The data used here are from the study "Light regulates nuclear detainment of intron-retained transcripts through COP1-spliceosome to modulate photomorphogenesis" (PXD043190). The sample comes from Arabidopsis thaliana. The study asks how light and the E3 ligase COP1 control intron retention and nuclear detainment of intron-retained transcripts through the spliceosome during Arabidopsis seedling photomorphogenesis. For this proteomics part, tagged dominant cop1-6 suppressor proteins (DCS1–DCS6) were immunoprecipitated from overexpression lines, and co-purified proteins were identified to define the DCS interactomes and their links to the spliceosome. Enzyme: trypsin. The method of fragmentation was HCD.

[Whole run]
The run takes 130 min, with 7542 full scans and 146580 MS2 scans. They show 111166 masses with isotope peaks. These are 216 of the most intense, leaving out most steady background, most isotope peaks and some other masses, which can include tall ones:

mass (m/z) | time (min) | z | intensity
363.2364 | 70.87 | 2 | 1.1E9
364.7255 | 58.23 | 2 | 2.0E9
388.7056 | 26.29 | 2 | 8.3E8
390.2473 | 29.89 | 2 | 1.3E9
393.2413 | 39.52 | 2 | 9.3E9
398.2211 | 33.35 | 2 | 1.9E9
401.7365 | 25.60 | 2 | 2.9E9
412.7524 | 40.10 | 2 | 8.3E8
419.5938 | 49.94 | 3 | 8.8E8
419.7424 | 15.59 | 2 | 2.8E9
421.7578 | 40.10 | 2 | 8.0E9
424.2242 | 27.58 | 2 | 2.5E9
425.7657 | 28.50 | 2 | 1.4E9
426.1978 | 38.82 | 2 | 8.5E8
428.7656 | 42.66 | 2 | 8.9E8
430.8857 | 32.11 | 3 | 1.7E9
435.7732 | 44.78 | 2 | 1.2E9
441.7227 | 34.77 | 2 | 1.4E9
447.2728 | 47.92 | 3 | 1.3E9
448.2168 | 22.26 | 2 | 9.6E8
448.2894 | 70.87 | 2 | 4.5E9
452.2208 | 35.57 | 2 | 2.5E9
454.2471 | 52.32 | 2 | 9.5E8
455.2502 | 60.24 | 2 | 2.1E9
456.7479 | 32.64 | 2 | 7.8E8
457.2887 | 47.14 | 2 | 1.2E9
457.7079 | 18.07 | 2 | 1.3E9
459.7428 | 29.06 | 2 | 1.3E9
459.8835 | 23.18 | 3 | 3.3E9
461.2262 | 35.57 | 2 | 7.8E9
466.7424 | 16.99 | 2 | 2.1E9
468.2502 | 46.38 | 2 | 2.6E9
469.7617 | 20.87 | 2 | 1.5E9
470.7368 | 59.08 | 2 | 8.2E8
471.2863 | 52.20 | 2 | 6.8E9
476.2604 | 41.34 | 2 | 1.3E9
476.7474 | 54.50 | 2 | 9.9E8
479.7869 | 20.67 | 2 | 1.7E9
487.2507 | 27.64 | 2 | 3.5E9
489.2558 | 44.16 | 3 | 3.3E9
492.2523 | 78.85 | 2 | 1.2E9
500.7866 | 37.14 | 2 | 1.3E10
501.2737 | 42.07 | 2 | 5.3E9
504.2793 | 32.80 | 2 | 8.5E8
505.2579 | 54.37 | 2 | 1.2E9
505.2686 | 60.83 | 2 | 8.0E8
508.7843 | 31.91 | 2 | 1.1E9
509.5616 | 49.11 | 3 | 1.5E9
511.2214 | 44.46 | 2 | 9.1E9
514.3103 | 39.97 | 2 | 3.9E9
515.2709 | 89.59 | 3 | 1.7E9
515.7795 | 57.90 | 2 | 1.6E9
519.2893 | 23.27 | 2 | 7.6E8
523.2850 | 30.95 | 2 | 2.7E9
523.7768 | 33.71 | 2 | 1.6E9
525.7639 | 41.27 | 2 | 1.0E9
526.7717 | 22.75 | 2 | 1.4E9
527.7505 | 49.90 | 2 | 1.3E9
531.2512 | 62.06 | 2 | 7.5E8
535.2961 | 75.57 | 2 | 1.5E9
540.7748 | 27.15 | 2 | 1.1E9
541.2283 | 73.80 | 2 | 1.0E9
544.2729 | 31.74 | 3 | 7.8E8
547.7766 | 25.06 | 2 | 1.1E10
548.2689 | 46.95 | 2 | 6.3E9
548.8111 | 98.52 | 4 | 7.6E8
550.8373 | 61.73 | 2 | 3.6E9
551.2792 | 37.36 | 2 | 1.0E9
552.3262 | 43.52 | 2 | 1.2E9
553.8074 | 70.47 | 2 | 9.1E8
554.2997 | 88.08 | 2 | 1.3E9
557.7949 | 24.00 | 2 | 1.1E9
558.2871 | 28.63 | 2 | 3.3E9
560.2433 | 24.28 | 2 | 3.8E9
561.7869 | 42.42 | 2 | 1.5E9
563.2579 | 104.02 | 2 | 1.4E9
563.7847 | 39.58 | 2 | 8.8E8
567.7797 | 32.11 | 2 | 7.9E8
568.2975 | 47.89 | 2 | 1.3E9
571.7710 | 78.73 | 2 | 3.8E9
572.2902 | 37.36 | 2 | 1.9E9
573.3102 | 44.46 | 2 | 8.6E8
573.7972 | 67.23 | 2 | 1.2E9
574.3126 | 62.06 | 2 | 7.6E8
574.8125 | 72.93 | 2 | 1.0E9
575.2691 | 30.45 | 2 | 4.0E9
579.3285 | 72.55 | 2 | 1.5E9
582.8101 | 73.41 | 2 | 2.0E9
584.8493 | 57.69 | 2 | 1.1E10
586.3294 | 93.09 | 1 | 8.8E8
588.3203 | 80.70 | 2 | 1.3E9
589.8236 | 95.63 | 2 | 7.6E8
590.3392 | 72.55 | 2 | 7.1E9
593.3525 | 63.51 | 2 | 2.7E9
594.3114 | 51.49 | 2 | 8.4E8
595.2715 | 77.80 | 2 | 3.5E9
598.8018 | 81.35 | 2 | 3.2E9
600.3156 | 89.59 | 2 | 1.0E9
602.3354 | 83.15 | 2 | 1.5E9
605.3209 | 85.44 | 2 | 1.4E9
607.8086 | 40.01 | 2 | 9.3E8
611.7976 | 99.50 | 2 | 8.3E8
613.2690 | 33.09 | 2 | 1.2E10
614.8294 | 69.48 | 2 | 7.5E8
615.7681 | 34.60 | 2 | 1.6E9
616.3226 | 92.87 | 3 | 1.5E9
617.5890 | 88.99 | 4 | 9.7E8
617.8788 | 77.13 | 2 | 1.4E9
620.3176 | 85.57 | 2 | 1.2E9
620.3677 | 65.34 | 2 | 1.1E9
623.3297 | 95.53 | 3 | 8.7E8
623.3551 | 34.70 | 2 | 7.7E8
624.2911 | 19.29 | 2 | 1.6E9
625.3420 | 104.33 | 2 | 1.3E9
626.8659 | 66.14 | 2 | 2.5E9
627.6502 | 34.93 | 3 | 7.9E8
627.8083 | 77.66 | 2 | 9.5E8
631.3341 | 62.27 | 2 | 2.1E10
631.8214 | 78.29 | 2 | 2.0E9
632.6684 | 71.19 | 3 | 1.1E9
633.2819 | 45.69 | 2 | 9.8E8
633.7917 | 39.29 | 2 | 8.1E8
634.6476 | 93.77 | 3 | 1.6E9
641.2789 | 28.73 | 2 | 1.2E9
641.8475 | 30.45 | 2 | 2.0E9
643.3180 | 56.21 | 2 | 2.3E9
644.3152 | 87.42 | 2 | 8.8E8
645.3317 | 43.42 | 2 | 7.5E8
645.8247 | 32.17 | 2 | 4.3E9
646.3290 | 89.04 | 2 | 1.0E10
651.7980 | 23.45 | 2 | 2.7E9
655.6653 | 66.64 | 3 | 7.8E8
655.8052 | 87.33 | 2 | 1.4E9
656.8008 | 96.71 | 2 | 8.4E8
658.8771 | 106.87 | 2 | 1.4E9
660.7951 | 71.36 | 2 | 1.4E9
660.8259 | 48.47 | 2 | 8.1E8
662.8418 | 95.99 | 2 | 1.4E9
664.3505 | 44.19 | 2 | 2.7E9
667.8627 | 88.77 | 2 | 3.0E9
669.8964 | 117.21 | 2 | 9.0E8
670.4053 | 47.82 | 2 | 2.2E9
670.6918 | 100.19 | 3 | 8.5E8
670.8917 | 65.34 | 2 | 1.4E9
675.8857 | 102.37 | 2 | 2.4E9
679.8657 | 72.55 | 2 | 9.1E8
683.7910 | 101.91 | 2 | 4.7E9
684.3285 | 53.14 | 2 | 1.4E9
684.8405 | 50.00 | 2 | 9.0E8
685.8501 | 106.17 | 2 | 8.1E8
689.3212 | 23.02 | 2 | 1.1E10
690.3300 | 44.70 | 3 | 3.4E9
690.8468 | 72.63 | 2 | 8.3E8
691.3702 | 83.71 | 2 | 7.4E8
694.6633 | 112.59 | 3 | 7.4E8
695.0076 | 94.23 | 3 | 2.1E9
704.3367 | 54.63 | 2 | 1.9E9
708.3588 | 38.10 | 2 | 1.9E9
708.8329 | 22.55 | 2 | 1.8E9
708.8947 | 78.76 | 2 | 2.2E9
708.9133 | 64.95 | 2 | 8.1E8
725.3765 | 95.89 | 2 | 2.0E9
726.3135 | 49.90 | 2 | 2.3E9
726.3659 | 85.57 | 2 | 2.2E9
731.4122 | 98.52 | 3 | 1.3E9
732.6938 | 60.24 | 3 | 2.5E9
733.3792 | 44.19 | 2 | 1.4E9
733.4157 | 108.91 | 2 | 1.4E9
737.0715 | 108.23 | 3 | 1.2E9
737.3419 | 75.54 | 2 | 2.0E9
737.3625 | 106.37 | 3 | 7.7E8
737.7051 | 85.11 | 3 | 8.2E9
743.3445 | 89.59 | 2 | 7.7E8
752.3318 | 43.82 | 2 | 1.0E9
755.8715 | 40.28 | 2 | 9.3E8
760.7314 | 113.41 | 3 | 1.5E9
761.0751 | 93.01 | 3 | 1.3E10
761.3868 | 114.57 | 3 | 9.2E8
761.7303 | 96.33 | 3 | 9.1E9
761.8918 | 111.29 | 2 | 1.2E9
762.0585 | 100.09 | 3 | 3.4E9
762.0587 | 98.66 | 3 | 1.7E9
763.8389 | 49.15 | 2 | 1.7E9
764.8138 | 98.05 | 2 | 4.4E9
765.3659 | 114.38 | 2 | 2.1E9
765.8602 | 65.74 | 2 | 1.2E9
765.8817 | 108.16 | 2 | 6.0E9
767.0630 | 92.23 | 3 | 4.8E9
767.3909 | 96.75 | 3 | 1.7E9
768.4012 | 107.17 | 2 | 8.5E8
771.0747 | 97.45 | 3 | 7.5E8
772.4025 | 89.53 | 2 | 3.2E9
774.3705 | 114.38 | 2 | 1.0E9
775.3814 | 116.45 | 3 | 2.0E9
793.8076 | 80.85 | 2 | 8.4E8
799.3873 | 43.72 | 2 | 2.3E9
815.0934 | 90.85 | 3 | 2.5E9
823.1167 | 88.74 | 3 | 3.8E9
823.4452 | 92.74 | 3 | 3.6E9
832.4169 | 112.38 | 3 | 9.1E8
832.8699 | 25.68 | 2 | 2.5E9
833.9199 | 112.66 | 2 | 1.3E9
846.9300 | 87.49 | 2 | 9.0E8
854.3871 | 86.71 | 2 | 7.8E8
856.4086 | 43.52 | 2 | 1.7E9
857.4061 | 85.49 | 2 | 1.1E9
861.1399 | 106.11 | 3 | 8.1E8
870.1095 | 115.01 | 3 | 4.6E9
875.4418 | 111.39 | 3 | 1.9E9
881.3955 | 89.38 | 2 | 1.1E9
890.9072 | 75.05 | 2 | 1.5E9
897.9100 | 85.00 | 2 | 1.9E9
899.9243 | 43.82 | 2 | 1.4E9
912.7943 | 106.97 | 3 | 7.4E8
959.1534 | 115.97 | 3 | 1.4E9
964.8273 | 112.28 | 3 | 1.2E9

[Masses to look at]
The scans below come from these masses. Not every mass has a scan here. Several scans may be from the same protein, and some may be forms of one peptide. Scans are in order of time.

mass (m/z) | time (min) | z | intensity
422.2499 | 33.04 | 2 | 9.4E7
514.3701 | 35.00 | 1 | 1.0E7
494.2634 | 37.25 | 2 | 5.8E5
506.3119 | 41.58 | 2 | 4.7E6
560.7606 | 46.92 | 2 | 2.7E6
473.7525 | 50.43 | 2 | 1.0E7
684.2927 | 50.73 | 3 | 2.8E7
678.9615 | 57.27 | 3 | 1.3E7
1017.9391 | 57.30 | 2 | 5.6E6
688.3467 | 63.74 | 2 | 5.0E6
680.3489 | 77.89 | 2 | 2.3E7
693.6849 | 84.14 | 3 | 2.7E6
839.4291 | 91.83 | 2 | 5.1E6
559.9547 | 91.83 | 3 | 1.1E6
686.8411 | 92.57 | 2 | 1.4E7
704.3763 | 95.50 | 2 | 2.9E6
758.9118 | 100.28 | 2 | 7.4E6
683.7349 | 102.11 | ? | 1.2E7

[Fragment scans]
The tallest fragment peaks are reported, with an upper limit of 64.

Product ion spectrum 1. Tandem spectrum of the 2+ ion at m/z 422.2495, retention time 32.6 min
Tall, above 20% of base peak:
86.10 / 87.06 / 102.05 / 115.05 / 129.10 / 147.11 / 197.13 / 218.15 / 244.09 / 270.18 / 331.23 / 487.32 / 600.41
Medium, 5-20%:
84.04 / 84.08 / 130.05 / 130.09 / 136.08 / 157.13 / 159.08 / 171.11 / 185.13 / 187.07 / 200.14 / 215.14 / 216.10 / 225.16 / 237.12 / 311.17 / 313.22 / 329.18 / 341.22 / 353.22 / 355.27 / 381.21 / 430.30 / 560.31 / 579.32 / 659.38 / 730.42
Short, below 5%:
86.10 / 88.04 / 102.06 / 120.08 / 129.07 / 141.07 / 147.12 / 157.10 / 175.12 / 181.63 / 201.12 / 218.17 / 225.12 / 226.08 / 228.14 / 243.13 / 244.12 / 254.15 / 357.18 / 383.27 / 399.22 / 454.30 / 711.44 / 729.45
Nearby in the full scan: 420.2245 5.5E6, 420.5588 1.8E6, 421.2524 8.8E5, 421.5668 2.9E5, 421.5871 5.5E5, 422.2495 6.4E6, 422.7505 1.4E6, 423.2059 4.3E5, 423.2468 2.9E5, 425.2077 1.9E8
Identified fragments:
y1: 147.11
y2: 218.15
y3: 331.23
y4: 430.30
y5: 487.32
y6: 600.41
y7: 729.45
b2: 115.05
b3: 244.09
b4: 357.18
y1-H2O: 129.10
y1-NH3: 130.09
y2-H2O: 200.14
y2-NH3: 201.12
y3-H2O: 313.22
y7-H2O: 711.44
b3-H2O: 226.08
a2: 87.06
a3: 216.10
a4: 329.18
internal GV: 157.10
internal IA-CO: 157.13
internal GE-CO: 159.08
internal IG: 171.11
internal IA: 185.13
internal GE: 187.07
internal EI-CO: 215.14
internal EI-H2O: 225.12
internal EI: 243.13
internal IGV: 270.18
internal GVIA: 341.22
internal IGVI: 383.27
immonium E-H2O: 84.04
immonium K-NH3: 84.08
immonium L/I: 86.10
immonium E: 102.05
Proposed peptide: GGEIGVIAK (near certain)
From: Plastidial pyruvate kinase 1, chloroplastic (PKP1, Q9LIK0)

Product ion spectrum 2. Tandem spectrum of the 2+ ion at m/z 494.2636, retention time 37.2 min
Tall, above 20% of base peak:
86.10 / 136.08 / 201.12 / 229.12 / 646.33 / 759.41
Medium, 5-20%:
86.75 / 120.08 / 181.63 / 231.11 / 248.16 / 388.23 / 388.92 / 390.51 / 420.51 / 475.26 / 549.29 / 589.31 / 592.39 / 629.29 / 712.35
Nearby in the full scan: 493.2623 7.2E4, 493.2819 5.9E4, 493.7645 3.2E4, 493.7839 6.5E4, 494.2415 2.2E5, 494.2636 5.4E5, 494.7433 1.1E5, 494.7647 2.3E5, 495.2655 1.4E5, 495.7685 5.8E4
Identified fragments:
y4: 388.23
y5: 475.26
y6: 589.31
y7: 646.33
y8: 759.41
b2: 229.12
a2: 201.12
immonium L/I: 86.10
Proposed peptide: DLLGNSAAAR (near certain)
From: Probable inactive purple acid phosphatase 2 (PAP2, Q9LMG7)

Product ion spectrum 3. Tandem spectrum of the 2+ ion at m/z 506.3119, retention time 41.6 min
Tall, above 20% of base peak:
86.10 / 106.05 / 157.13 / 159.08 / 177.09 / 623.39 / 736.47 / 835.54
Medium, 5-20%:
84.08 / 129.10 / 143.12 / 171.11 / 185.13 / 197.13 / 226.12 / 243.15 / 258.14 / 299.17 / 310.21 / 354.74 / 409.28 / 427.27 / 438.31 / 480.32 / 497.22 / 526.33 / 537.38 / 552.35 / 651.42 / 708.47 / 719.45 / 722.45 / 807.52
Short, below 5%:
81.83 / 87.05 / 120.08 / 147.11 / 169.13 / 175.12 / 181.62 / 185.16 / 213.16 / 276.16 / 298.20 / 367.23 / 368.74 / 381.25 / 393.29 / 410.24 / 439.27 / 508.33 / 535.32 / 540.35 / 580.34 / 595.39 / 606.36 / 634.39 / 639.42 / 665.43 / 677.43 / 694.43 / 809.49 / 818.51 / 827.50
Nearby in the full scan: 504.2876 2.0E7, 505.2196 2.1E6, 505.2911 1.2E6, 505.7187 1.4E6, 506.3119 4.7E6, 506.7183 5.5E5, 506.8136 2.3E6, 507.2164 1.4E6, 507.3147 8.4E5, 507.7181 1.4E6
Identified fragments:
y1: 106.05
y2: 177.09
y3: 276.16
y8: 827.50
b2: 185.13
b3: 299.17
b4: 427.27
b6: 623.39
b7: 736.47
b7++: 368.74
b8: 835.54
y2-H2O: 159.08
y3-H2O: 258.14
y8-H2O: 809.49
b4-NH3: 410.24
b6-NH3: 606.36
b7-NH3: 719.45
b8-NH3: 818.51
a2: 157.13
a6: 595.39
a7: 708.47
internal VA-CO: 143.12
internal PV-CO: 169.13
internal VA: 171.11
internal VI-CO: 185.16
internal PV: 197.13
internal VI: 213.16
internal NK: 243.15
internal PVI: 310.21
internal PVIV: 409.28
internal KPVI: 438.31
internal NKPV: 439.27
internal PVIVA: 480.32
immonium K-NH3: 84.08
immonium L/I: 86.10
immonium N: 87.05
Proposed peptide: ALNKPVIVAS (near certain)
From: Plastidial pyruvate kinase 1, chloroplastic (PKP1, Q9LIK0)

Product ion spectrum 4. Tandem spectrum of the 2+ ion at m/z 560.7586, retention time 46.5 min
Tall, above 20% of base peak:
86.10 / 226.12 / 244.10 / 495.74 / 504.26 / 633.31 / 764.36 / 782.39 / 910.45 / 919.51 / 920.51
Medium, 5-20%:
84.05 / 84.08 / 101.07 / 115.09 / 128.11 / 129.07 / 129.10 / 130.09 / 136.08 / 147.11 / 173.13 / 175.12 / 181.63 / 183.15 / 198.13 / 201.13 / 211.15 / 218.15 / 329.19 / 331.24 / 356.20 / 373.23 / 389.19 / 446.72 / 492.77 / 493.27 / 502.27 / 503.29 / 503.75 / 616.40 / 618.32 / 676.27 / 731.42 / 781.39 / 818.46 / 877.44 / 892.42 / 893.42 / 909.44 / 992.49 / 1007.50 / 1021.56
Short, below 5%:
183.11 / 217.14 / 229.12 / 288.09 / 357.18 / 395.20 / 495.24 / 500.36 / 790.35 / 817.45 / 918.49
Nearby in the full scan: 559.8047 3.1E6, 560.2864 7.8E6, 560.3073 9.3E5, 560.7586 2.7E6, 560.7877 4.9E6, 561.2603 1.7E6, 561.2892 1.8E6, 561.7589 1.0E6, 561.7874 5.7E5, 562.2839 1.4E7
Identified fragments:
y1: 175.12
y3: 373.23
y4: 502.27
y5: 633.31
y6: 764.36
y7: 877.44
b2: 129.07
b3: 244.10
b4: 357.18
y3-NH3: 356.20
a2: 101.07
a4: 329.19
immonium E-H2O: 84.05
immonium L/I: 86.10
Proposed peptide: GADLMMEPTR (near certain)
From: Dirigent protein 6 (DIR6, Q9SUQ8)

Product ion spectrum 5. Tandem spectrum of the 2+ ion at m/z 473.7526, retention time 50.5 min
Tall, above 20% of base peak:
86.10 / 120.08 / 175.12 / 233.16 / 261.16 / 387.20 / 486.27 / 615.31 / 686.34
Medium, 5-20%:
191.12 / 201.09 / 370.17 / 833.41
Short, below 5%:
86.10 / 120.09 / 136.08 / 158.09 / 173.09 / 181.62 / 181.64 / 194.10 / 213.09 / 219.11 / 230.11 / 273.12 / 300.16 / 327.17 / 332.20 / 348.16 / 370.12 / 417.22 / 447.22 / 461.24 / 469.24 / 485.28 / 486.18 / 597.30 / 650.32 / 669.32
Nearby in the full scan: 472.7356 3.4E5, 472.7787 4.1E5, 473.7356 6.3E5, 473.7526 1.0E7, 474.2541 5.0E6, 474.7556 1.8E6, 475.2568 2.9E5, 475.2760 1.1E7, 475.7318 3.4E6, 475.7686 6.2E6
Identified fragments:
y1: 175.12
y3: 387.20
y4: 486.27
y5: 615.31
y6: 686.34
y7: 833.41
b2: 261.16
b3: 332.20
b4: 461.24
y1-NH3: 158.09
y2-NH3: 273.12
y3-NH3: 370.17
y4-NH3: 469.24
y5-H2O: 597.30
y6-NH3: 669.32
a2: 233.16
internal AE-CO: 173.09
internal FA-CO: 191.12
internal AE: 201.09
internal PD: 213.09
internal FA: 219.11
internal AEV: 300.16
internal FAE: 348.16
internal FAEV: 447.22
immonium L/I: 86.10
immonium F: 120.08
Proposed peptide: LFAEVPDR (near certain)
From: Large ribosomal subunit protein bL17c (RPL17, Q9M385)

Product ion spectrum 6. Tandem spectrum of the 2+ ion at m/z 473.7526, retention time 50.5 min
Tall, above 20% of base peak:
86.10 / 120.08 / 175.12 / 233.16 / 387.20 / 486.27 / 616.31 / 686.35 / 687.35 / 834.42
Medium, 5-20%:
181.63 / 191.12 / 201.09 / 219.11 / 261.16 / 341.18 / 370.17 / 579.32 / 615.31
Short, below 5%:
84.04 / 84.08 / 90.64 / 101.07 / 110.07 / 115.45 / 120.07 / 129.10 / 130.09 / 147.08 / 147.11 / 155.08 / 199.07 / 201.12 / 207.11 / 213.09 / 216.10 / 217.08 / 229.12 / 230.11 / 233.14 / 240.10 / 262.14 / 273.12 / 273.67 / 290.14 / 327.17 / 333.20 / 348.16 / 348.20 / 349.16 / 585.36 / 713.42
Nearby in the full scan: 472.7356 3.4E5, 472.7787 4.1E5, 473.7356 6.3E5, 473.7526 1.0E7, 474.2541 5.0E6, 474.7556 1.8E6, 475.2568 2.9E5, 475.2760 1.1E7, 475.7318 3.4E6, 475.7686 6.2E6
Same precursor as scan 5 and at about the same time. Shared peaks include that scan's b2, y1, y3, y4, y5 and y6.
Identified fragments:
y1: 175.12
y2: 290.14
y3: 387.20
y4: 486.27
y5: 615.31
y6: 686.35
b2: 261.16
y2-NH3: 273.12
y3-NH3: 370.17
a2: 233.16
internal FA-CO: 191.12
internal AE: 201.09
internal PD: 213.09
internal FA: 219.11
internal FAE: 348.16
immonium E-H2O: 84.04
immonium L/I: 86.10
immonium F: 120.08
Proposed peptide: LFAEVPDR (near certain)
From: Large ribosomal subunit protein bL17c (RPL17, Q9M385)

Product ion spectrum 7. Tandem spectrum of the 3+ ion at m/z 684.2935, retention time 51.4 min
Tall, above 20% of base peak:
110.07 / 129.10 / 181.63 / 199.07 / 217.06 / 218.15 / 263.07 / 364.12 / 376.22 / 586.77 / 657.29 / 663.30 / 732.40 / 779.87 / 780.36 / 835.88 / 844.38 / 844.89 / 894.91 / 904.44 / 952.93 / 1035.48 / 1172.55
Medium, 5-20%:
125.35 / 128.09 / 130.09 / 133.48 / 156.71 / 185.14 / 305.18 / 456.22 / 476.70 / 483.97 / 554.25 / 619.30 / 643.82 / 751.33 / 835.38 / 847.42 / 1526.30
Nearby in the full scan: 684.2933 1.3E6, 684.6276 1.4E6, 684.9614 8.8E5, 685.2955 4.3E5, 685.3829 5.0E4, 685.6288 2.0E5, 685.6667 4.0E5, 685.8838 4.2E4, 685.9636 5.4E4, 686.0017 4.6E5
Identified fragments:
y2: 218.15
y3: 305.18
y4: 376.22
y7: 619.30
y8: 732.40
y9: 847.42
y10: 904.44
y11: 1035.48
y12: 1172.55
y12++: 586.77
y16++: 779.87
y17++: 844.38
y18++: 894.91
b2: 263.07
b3: 364.12
y1-H2O: 129.10
y1-NH3: 130.09
y17-H2O++: 835.38
y17-NH3++: 835.88
b2-CH4SO: 199.07
immonium H: 110.07
y16++ isotope: 780.36
y17++ isotope: 844.89
Proposed peptide: M[+15.9949]DTEGSEIHMGDLGGEASAK (near certain)
From: Plastidial pyruvate kinase 1, chloroplastic (PKP1, Q9LIK0)

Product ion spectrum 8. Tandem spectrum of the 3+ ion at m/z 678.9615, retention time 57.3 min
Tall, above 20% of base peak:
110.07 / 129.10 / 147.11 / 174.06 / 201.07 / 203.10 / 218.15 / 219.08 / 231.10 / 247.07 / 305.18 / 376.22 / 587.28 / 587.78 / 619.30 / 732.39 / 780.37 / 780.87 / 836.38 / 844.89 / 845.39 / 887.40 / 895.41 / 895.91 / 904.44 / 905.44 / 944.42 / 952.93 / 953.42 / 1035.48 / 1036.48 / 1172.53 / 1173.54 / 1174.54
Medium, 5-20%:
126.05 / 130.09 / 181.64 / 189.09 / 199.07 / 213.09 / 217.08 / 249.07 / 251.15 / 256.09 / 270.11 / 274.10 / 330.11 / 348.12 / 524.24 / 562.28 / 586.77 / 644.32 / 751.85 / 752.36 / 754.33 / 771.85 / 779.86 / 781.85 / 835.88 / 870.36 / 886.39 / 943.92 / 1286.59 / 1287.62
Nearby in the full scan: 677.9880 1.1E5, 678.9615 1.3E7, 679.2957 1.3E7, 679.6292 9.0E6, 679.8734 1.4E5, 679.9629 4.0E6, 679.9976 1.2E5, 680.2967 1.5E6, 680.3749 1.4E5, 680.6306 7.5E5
Against scan 7, this peptide measures about 16.00 Da lighter. Recurring here: that scan's y4, y7, y8, y10, y11, y12, y12++ and y16++. Shifted by that mass: scan 7's b2 to 247.07, b3 to 348.12.
Identified fragments:
y1: 147.11
y2: 218.15
y3: 305.18
y4: 376.22
y6: 562.28
y7: 619.30
y8: 732.39
y10: 904.44
y11: 1035.48
y12: 1172.53
y12++: 586.77
y16++: 779.86
b2: 247.07
b3: 348.12
y1-H2O: 129.10
y1-NH3: 130.09
y10-NH3: 887.40
y17-NH3++: 835.88
y18-NH3++: 886.39
y19-NH3++: 943.92
b3-H2O: 330.11
a2: 219.08
internal EGS-H2O: 256.09
internal EGS: 274.10
immonium H: 110.07
Proposed peptide: MDTEGSEIHMGDLGGEASAK (near certain)
From: Plastidial pyruvate kinase 1, chloroplastic (PKP1, Q9LIK0)

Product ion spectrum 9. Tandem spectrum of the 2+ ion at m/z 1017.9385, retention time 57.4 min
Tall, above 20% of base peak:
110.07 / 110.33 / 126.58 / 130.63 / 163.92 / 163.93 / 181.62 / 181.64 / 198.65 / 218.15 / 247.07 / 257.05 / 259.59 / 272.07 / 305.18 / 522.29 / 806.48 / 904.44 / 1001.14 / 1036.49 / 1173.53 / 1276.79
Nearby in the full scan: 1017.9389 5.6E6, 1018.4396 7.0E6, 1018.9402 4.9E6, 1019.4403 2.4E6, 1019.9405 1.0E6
Same neutral mass as scan 8, at another charge and at about the same time. Recurring here: scan 8's b2, y2, y3 and y10.
Identified fragments:
y2: 218.15
y3: 305.18
y10: 904.44
b2: 247.07
immonium H: 110.07
Proposed peptide: MDTEGSEIHMGDLGGEASAK (toss-up)
From: Plastidial pyruvate kinase 1, chloroplastic (PKP1, Q9LIK0), if the peptide is right

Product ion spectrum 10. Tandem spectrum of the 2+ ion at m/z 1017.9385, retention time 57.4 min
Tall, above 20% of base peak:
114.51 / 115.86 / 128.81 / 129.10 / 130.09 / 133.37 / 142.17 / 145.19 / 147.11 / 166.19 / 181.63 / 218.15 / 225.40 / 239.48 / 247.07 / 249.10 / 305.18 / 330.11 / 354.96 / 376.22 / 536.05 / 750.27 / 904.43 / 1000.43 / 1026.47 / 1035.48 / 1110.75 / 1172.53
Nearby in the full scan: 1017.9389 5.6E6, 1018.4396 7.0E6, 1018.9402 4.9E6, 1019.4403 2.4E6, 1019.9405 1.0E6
The same neutral mass as scan 8, in a different charge state and at about the same time. Shared peaks include that scan's b2, y1, y2, y3, y4, y10, y11 and y12.
Identified fragments:
y1: 147.11
y2: 218.15
y3: 305.18
y4: 376.22
y10: 904.43
y11: 1035.48
y12: 1172.53
b2: 247.07
b7: 750.27
y1-H2O: 129.10
y1-NH3: 130.09
b3-H2O: 330.11
Proposed peptide: MDTEGSEIHMGDLGGEASAK (very likely)
From: Plastidial pyruvate kinase 1, chloroplastic (PKP1, Q9LIK0)

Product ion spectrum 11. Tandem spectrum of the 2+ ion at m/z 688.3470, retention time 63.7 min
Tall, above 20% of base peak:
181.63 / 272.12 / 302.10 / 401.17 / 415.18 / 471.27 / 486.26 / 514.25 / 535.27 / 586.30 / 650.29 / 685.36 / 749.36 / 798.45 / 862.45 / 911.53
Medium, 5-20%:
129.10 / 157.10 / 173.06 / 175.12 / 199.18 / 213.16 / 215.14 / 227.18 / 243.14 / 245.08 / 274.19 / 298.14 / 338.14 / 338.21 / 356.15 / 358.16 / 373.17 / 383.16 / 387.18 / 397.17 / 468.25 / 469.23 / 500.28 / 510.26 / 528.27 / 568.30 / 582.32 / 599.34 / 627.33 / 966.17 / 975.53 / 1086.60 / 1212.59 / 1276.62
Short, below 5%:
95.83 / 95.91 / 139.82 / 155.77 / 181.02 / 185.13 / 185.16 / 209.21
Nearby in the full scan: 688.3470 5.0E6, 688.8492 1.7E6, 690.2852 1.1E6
Identified fragments:
y1: 175.12
y2: 274.19
y5: 535.27
y6: 650.29
y7: 749.36
y8: 862.45
y9: 975.53
y12: 1276.62
b2: 157.10
b3: 272.12
b4: 401.17
b5: 514.25
b6: 627.33
y5-CH4SO: 471.27
y6-CH4SO: 586.30
y7-CH4SO: 685.36
y8-CH4SO: 798.45
y9-CH4SO: 911.53
b4-H2O: 383.16
a2: 129.10
a4: 373.17
a5: 486.26
a6: 599.34
internal GD: 173.06
internal LV-CO: 185.16
internal LL-CO: 199.18
internal LV: 213.16
internal EL-CO: 215.14
internal LL: 227.18
internal EL: 243.14
internal DE: 245.08
internal GDE: 302.10
internal DEL: 358.16
internal GDEL: 415.18
Proposed peptide: VGDELLVDGGM[+15.9949]VR (near certain)
From: Plastidial pyruvate kinase 1, chloroplastic (PKP1, Q9LIK0)

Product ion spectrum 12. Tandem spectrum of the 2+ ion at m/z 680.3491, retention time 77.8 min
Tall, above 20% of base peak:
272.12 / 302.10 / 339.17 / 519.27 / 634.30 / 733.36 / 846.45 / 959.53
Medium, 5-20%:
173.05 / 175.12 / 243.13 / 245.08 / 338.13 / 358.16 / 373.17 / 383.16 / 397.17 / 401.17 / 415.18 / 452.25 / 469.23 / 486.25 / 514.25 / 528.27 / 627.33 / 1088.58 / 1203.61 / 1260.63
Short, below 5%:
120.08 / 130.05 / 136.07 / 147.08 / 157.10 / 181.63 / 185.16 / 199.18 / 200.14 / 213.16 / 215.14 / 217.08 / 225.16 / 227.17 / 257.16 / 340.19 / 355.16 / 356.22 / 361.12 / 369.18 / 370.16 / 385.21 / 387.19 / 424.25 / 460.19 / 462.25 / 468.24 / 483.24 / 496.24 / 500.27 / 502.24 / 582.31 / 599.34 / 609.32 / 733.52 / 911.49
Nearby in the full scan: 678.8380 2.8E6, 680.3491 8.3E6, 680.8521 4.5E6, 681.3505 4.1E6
Compared with scan 11, the neutral mass is about 16.00 Da lighter. Recurring here: that scan's b2, b3, b4, b5, b6 and y1. Moved by the same mass: scan 11's y5 to 519.27, y6 to 634.30, y7 to 733.36, y8 to 846.45, y9 to 959.53.
Identified fragments:
y1: 175.12
y4: 462.25
y5: 519.27
y6: 634.30
y7: 733.36
y8: 846.45
y9: 959.53
y10: 1088.58
y11: 1203.61
y12: 1260.63
b2: 157.10
b3: 272.12
b4: 401.17
b5: 514.25
b6: 627.33
y2-NH3: 257.16
y5-NH3: 502.24
b4-H2O: 383.16
b5-H2O: 496.24
b6-H2O: 609.32
a4: 373.17
a5: 486.25
a6: 599.34
internal GD: 173.05
internal LV-CO: 185.16
internal LL-CO: 199.18
internal LV: 213.16
internal EL-CO: 215.14
internal DE-CO: 217.08
internal LL: 227.17
internal EL: 243.13
internal DE: 245.08
internal GDE: 302.10
internal ELL: 356.22
internal DEL: 358.16
internal DGGM: 361.12
internal LVDG: 385.21
internal GDEL: 415.18
Proposed peptide: VGDELLVDGGMVR (near certain)
From: Plastidial pyruvate kinase 1, chloroplastic (PKP1, Q9LIK0)

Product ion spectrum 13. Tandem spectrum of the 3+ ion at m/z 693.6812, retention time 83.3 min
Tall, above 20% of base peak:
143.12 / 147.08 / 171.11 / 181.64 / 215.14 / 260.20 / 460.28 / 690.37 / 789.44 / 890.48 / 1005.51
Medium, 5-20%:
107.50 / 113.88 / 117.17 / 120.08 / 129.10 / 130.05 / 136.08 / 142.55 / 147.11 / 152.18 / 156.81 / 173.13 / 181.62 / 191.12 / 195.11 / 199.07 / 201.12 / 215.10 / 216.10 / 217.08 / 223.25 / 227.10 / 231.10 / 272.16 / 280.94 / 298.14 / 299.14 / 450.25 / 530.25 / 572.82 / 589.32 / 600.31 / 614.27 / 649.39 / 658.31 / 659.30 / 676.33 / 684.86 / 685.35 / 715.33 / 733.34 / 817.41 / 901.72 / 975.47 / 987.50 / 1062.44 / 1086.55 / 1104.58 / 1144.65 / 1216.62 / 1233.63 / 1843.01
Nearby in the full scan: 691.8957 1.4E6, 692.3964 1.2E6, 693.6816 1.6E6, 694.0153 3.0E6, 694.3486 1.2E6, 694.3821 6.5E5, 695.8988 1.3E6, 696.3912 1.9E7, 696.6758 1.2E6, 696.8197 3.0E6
Identified fragments:
y1: 147.11
y2: 260.20
y4: 460.28
y5: 589.32
y6: 690.37
y7: 789.44
y8: 890.48
y9: 1005.51
y10: 1104.58
y11: 1233.63
b2: 171.11
b3: 272.16
b8: 733.34
b10: 975.47
y1-H2O: 129.10
y9-H2O: 987.50
y11-NH3: 1216.62
b7-H2O: 658.31
b8-H2O: 715.33
a2: 143.12
internal VT-CO: 173.13
internal TD-H2O: 199.07
internal VT: 201.12
internal VD: 215.10
internal TD: 217.08
internal TE: 231.10
Proposed peptide: AVTTDTSGIEVDTVTEAELK (near certain)
From: Plastidial pyruvate kinase 1, chloroplastic (PKP1, Q9LIK0)

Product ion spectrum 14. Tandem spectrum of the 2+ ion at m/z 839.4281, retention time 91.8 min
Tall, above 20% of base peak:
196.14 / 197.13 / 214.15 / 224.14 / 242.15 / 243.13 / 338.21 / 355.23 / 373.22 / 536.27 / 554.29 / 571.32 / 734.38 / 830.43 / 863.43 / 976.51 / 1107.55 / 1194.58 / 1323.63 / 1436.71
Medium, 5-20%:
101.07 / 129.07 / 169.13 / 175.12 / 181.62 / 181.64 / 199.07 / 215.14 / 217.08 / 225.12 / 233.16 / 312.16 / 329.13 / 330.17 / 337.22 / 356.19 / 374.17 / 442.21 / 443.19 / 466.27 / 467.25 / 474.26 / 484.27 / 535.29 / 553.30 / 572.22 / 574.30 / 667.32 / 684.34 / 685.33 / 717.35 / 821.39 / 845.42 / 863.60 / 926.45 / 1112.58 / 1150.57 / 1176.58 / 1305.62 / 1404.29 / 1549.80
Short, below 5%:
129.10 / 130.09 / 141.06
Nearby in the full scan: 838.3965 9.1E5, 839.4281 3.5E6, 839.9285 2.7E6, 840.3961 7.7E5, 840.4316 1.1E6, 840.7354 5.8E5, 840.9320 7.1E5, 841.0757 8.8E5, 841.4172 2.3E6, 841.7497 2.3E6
Identified fragments:
y1: 175.12
y3: 373.22
y4: 474.26
y5: 571.32
y6: 734.38
y7: 863.43
y8: 976.51
y10: 1194.58
y11: 1323.63
y12: 1436.71
y13: 1549.80
b2: 242.15
b3: 355.23
b4: 484.27
y3-NH3: 356.19
y6-NH3: 717.35
y7-H2O: 845.42
y10-H2O: 1176.58
b2-H2O: 224.14
b2-NH3: 225.12
b3-H2O: 337.22
b3-NH3: 338.21
b4-H2O: 466.27
b4-NH3: 467.25
b5-H2O: 553.30
b6-H2O: 684.34
b6-NH3: 685.33
a1: 101.07
a2: 214.15
p-H2O++: 830.43
internal ES-H2O: 199.07
internal LE-CO: 215.14
internal ES: 217.08
internal LE: 243.13
internal LES-H2O: 312.16
internal LES: 330.17
internal MIE: 374.17
Proposed peptide: QLLESMIEYPTPTR (near certain)
From: Plastidial pyruvate kinase 1, chloroplastic (PKP1, Q9LIK0)

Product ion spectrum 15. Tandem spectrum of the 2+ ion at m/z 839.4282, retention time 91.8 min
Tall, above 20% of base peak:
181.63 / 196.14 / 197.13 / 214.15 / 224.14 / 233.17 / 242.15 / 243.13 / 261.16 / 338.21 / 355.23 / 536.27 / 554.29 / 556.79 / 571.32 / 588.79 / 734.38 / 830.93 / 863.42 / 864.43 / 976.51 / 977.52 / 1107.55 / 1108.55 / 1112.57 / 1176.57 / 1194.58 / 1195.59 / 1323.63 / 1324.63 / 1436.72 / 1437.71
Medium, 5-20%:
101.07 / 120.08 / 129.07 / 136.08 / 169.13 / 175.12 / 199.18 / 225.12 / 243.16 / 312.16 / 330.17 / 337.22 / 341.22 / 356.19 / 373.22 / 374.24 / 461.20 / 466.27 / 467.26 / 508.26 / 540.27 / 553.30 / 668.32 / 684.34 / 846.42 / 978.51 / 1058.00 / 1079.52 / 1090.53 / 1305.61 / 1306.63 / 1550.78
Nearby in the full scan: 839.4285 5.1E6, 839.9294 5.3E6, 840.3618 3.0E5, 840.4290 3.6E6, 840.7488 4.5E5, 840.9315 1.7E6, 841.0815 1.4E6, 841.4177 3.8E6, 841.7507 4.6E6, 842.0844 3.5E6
The same precursor as scan 14 and at about the same time. Recurring here: that scan's y1, y3, y6, y7, y8, y10, y11 and y12.
Identified fragments:
y1: 175.12
y3: 373.22
y6: 734.38
y7: 863.42
y8: 976.51
y10: 1194.58
y11: 1323.63
y12: 1436.72
b2: 242.15
b3: 355.23
b9: 1107.55
y3-NH3: 356.19
y10-H2O: 1176.57
y10-H2O++: 588.79
y11-H2O: 1305.61
b2-H2O: 224.14
b2-NH3: 225.12
b3-H2O: 337.22
b3-NH3: 338.21
b4-H2O: 466.27
b4-NH3: 467.26
b5-H2O: 553.30
b6-H2O: 684.34
a1: 101.07
a2: 214.15
p-NH3++: 830.93
internal LE: 243.13
internal LES-H2O: 312.16
internal LES: 330.17
immonium Y: 136.08
Proposed peptide: QLLESMIEYPTPTR (near certain)
From: Plastidial pyruvate kinase 1, chloroplastic (PKP1, Q9LIK0)

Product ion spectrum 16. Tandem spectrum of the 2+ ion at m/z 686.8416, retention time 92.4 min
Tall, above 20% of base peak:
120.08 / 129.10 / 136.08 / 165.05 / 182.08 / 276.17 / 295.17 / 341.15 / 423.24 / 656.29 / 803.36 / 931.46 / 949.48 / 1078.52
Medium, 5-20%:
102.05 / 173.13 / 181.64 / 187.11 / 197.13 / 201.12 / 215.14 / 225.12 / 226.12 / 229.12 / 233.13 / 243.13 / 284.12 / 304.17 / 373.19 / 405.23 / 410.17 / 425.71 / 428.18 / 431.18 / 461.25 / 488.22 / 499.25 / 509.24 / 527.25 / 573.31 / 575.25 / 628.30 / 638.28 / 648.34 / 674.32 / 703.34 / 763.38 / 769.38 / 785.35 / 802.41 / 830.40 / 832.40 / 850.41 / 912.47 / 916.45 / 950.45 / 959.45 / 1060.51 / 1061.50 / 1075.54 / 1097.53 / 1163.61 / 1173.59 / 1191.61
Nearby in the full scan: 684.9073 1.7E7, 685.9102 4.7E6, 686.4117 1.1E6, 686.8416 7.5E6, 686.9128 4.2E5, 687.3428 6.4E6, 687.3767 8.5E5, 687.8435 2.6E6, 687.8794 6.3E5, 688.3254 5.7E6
Identified fragments:
y1: 182.08
y2: 295.17
y8: 950.45
y9: 1097.53
b2: 276.17
b3: 423.24
b5: 648.34
b6: 763.38
b7: 850.41
b7++: 425.71
b8: 949.48
b9: 1078.52
b10: 1191.61
b3-H2O: 405.23
b6-H2O++: 373.19
b7-H2O: 832.40
b8-H2O: 931.46
b9-H2O: 1060.51
b9-NH3: 1061.50
b10-H2O: 1173.59
a10: 1163.61
internal SV: 187.11
internal VE-CO: 201.12
internal EL-CO: 215.14
internal EL-H2O: 225.12
internal PQ: 226.12
internal VE: 229.12
internal EL: 243.13
internal PQD: 341.15
internal PQDS: 428.18
internal DSVE: 431.18
internal FPQD: 488.22
internal PQDSV: 527.25
internal PQDSVE: 656.29
immonium E: 102.05
immonium F: 120.08
immonium Y: 136.08
Proposed peptide: FKFPQDSVELY (near certain)
From: Small ribosomal subunit protein uS3x (RPS3C, Q9FJA6)

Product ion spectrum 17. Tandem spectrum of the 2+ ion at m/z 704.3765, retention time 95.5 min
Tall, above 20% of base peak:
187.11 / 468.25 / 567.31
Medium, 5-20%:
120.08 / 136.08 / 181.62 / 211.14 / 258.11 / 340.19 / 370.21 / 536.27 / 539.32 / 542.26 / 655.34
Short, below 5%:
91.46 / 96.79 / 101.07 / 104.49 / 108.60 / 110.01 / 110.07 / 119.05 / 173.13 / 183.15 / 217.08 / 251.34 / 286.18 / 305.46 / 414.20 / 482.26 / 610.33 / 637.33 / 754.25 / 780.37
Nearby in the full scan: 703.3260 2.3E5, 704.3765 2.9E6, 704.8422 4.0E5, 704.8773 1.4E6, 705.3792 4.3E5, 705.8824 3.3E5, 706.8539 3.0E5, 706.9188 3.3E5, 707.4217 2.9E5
Identified fragments:
y2: 187.11
y3: 286.18
b5: 414.20
b6: 542.26
b7: 655.34
b7-H2O: 637.33
internal IP-CO: 183.15
internal IP: 211.14
internal EQ: 258.11
internal PLE: 340.19
internal LGAQ: 370.21
internal PLEQ: 468.25
internal PLEQV: 567.31
immonium Q: 101.07
Proposed peptide: GDLGAQIPLEQVPA (very likely)
From: Plastidial pyruvate kinase 1, chloroplastic (PKP1, Q9LIK0)

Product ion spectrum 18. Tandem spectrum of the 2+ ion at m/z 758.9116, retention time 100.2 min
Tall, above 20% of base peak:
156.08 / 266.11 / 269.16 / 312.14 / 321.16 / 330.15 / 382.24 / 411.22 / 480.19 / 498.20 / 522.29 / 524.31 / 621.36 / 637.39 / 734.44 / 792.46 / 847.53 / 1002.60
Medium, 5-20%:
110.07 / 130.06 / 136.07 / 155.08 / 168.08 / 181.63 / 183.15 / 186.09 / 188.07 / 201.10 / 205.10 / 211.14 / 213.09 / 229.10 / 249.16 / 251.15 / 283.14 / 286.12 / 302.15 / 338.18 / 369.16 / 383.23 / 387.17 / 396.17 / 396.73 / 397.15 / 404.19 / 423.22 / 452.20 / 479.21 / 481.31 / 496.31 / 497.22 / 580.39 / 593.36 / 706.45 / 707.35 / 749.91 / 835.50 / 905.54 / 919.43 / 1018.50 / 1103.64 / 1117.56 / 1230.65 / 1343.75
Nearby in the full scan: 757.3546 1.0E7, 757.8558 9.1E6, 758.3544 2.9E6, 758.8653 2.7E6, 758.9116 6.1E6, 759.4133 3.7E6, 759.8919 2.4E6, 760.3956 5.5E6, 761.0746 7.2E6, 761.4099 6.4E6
Identified fragments:
y1: 156.08
y2: 269.16
y3: 382.24
y4: 481.31
y7: 792.46
y7++: 396.73
y8: 905.54
y9: 1002.60
y10: 1103.64
b2: 186.09
b3: 283.14
y2-H2O: 251.15
b2-H2O: 168.08
b3-NH3: 266.11
b4-H2O: 396.17
b4-NH3: 397.15
b5-H2O: 497.22
b5-NH3: 498.20
b7-H2O: 707.35
b9-H2O: 919.43
b10-H2O: 1018.50
b11-H2O: 1117.56
b12-H2O: 1230.65
b13-H2O: 1343.75
p-H2O++: 749.91
internal GP: 155.08
internal PL-CO: 183.15
internal PM-CO: 201.10
internal PL: 211.14
internal PD: 213.09
internal PM: 229.10
internal GPM: 286.12
internal PMT: 330.15
internal GPMT: 387.17
internal PDVV: 411.22
internal PLPD: 423.22
internal PLPDV: 522.29
internal PDVVI: 524.31
internal PLPDVV: 621.36
internal PDVVII: 637.39
immonium H: 110.07
Proposed peptide: QGPMTPLPDVVIIH (near certain)
From: Small ribosomal subunit protein uS3x (RPS3C, Q9FJA6)

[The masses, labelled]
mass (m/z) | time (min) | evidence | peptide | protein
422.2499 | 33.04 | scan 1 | GGEIGVIAK | PKP1
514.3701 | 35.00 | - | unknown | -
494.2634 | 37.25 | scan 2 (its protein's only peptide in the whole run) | DLLGNSAAAR | PAP2 (rests on one peptide)
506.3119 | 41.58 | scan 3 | ALNKPVIVAS | PKP1
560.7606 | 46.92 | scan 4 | GADLMMEPTR | DIR6
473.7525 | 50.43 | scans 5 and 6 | LFAEVPDR | RPL17
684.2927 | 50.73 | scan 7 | M[+15.9949]DTEGSEIHMGDLGGEASAK | PKP1
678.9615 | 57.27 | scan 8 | MDTEGSEIHMGDLGGEASAK | PKP1
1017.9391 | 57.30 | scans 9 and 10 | MDTEGSEIHMGDLGGEASAK | PKP1
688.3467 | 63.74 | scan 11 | VGDELLVDGGM[+15.9949]VR | PKP1
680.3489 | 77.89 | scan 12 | VGDELLVDGGMVR | PKP1
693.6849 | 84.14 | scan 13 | AVTTDTSGIEVDTVTEAELK | PKP1
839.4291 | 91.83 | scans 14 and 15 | QLLESMIEYPTPTR | PKP1
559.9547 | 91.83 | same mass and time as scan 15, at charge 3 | QLLESMIEYPTPTR | PKP1
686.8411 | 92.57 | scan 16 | FKFPQDSVELY | RPS3C
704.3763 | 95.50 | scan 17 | GDLGAQIPLEQVPA | PKP1
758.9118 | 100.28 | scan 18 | QGPMTPLPDVVIIH | RPS3C
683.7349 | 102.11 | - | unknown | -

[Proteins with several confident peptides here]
- Scans 1, 3, 7, 8, 10, 11, 12, 13, 14, 15 and 17: 7 peptides of Plastidial pyruvate kinase 1, chloroplastic (PKP1, Q9LIK0). These scans cover residues 90-109, 180-199, 235-247, 336-344, 369-382 and 393-416 of its 596 residues. Scan 9 may belong here too.
- Scans 16 and 18: 2 peptides of Small ribosomal subunit protein uS3x (RPS3C, Q9FJA6). These scans cover residues 77-87 and 198-211 of its 248 residues.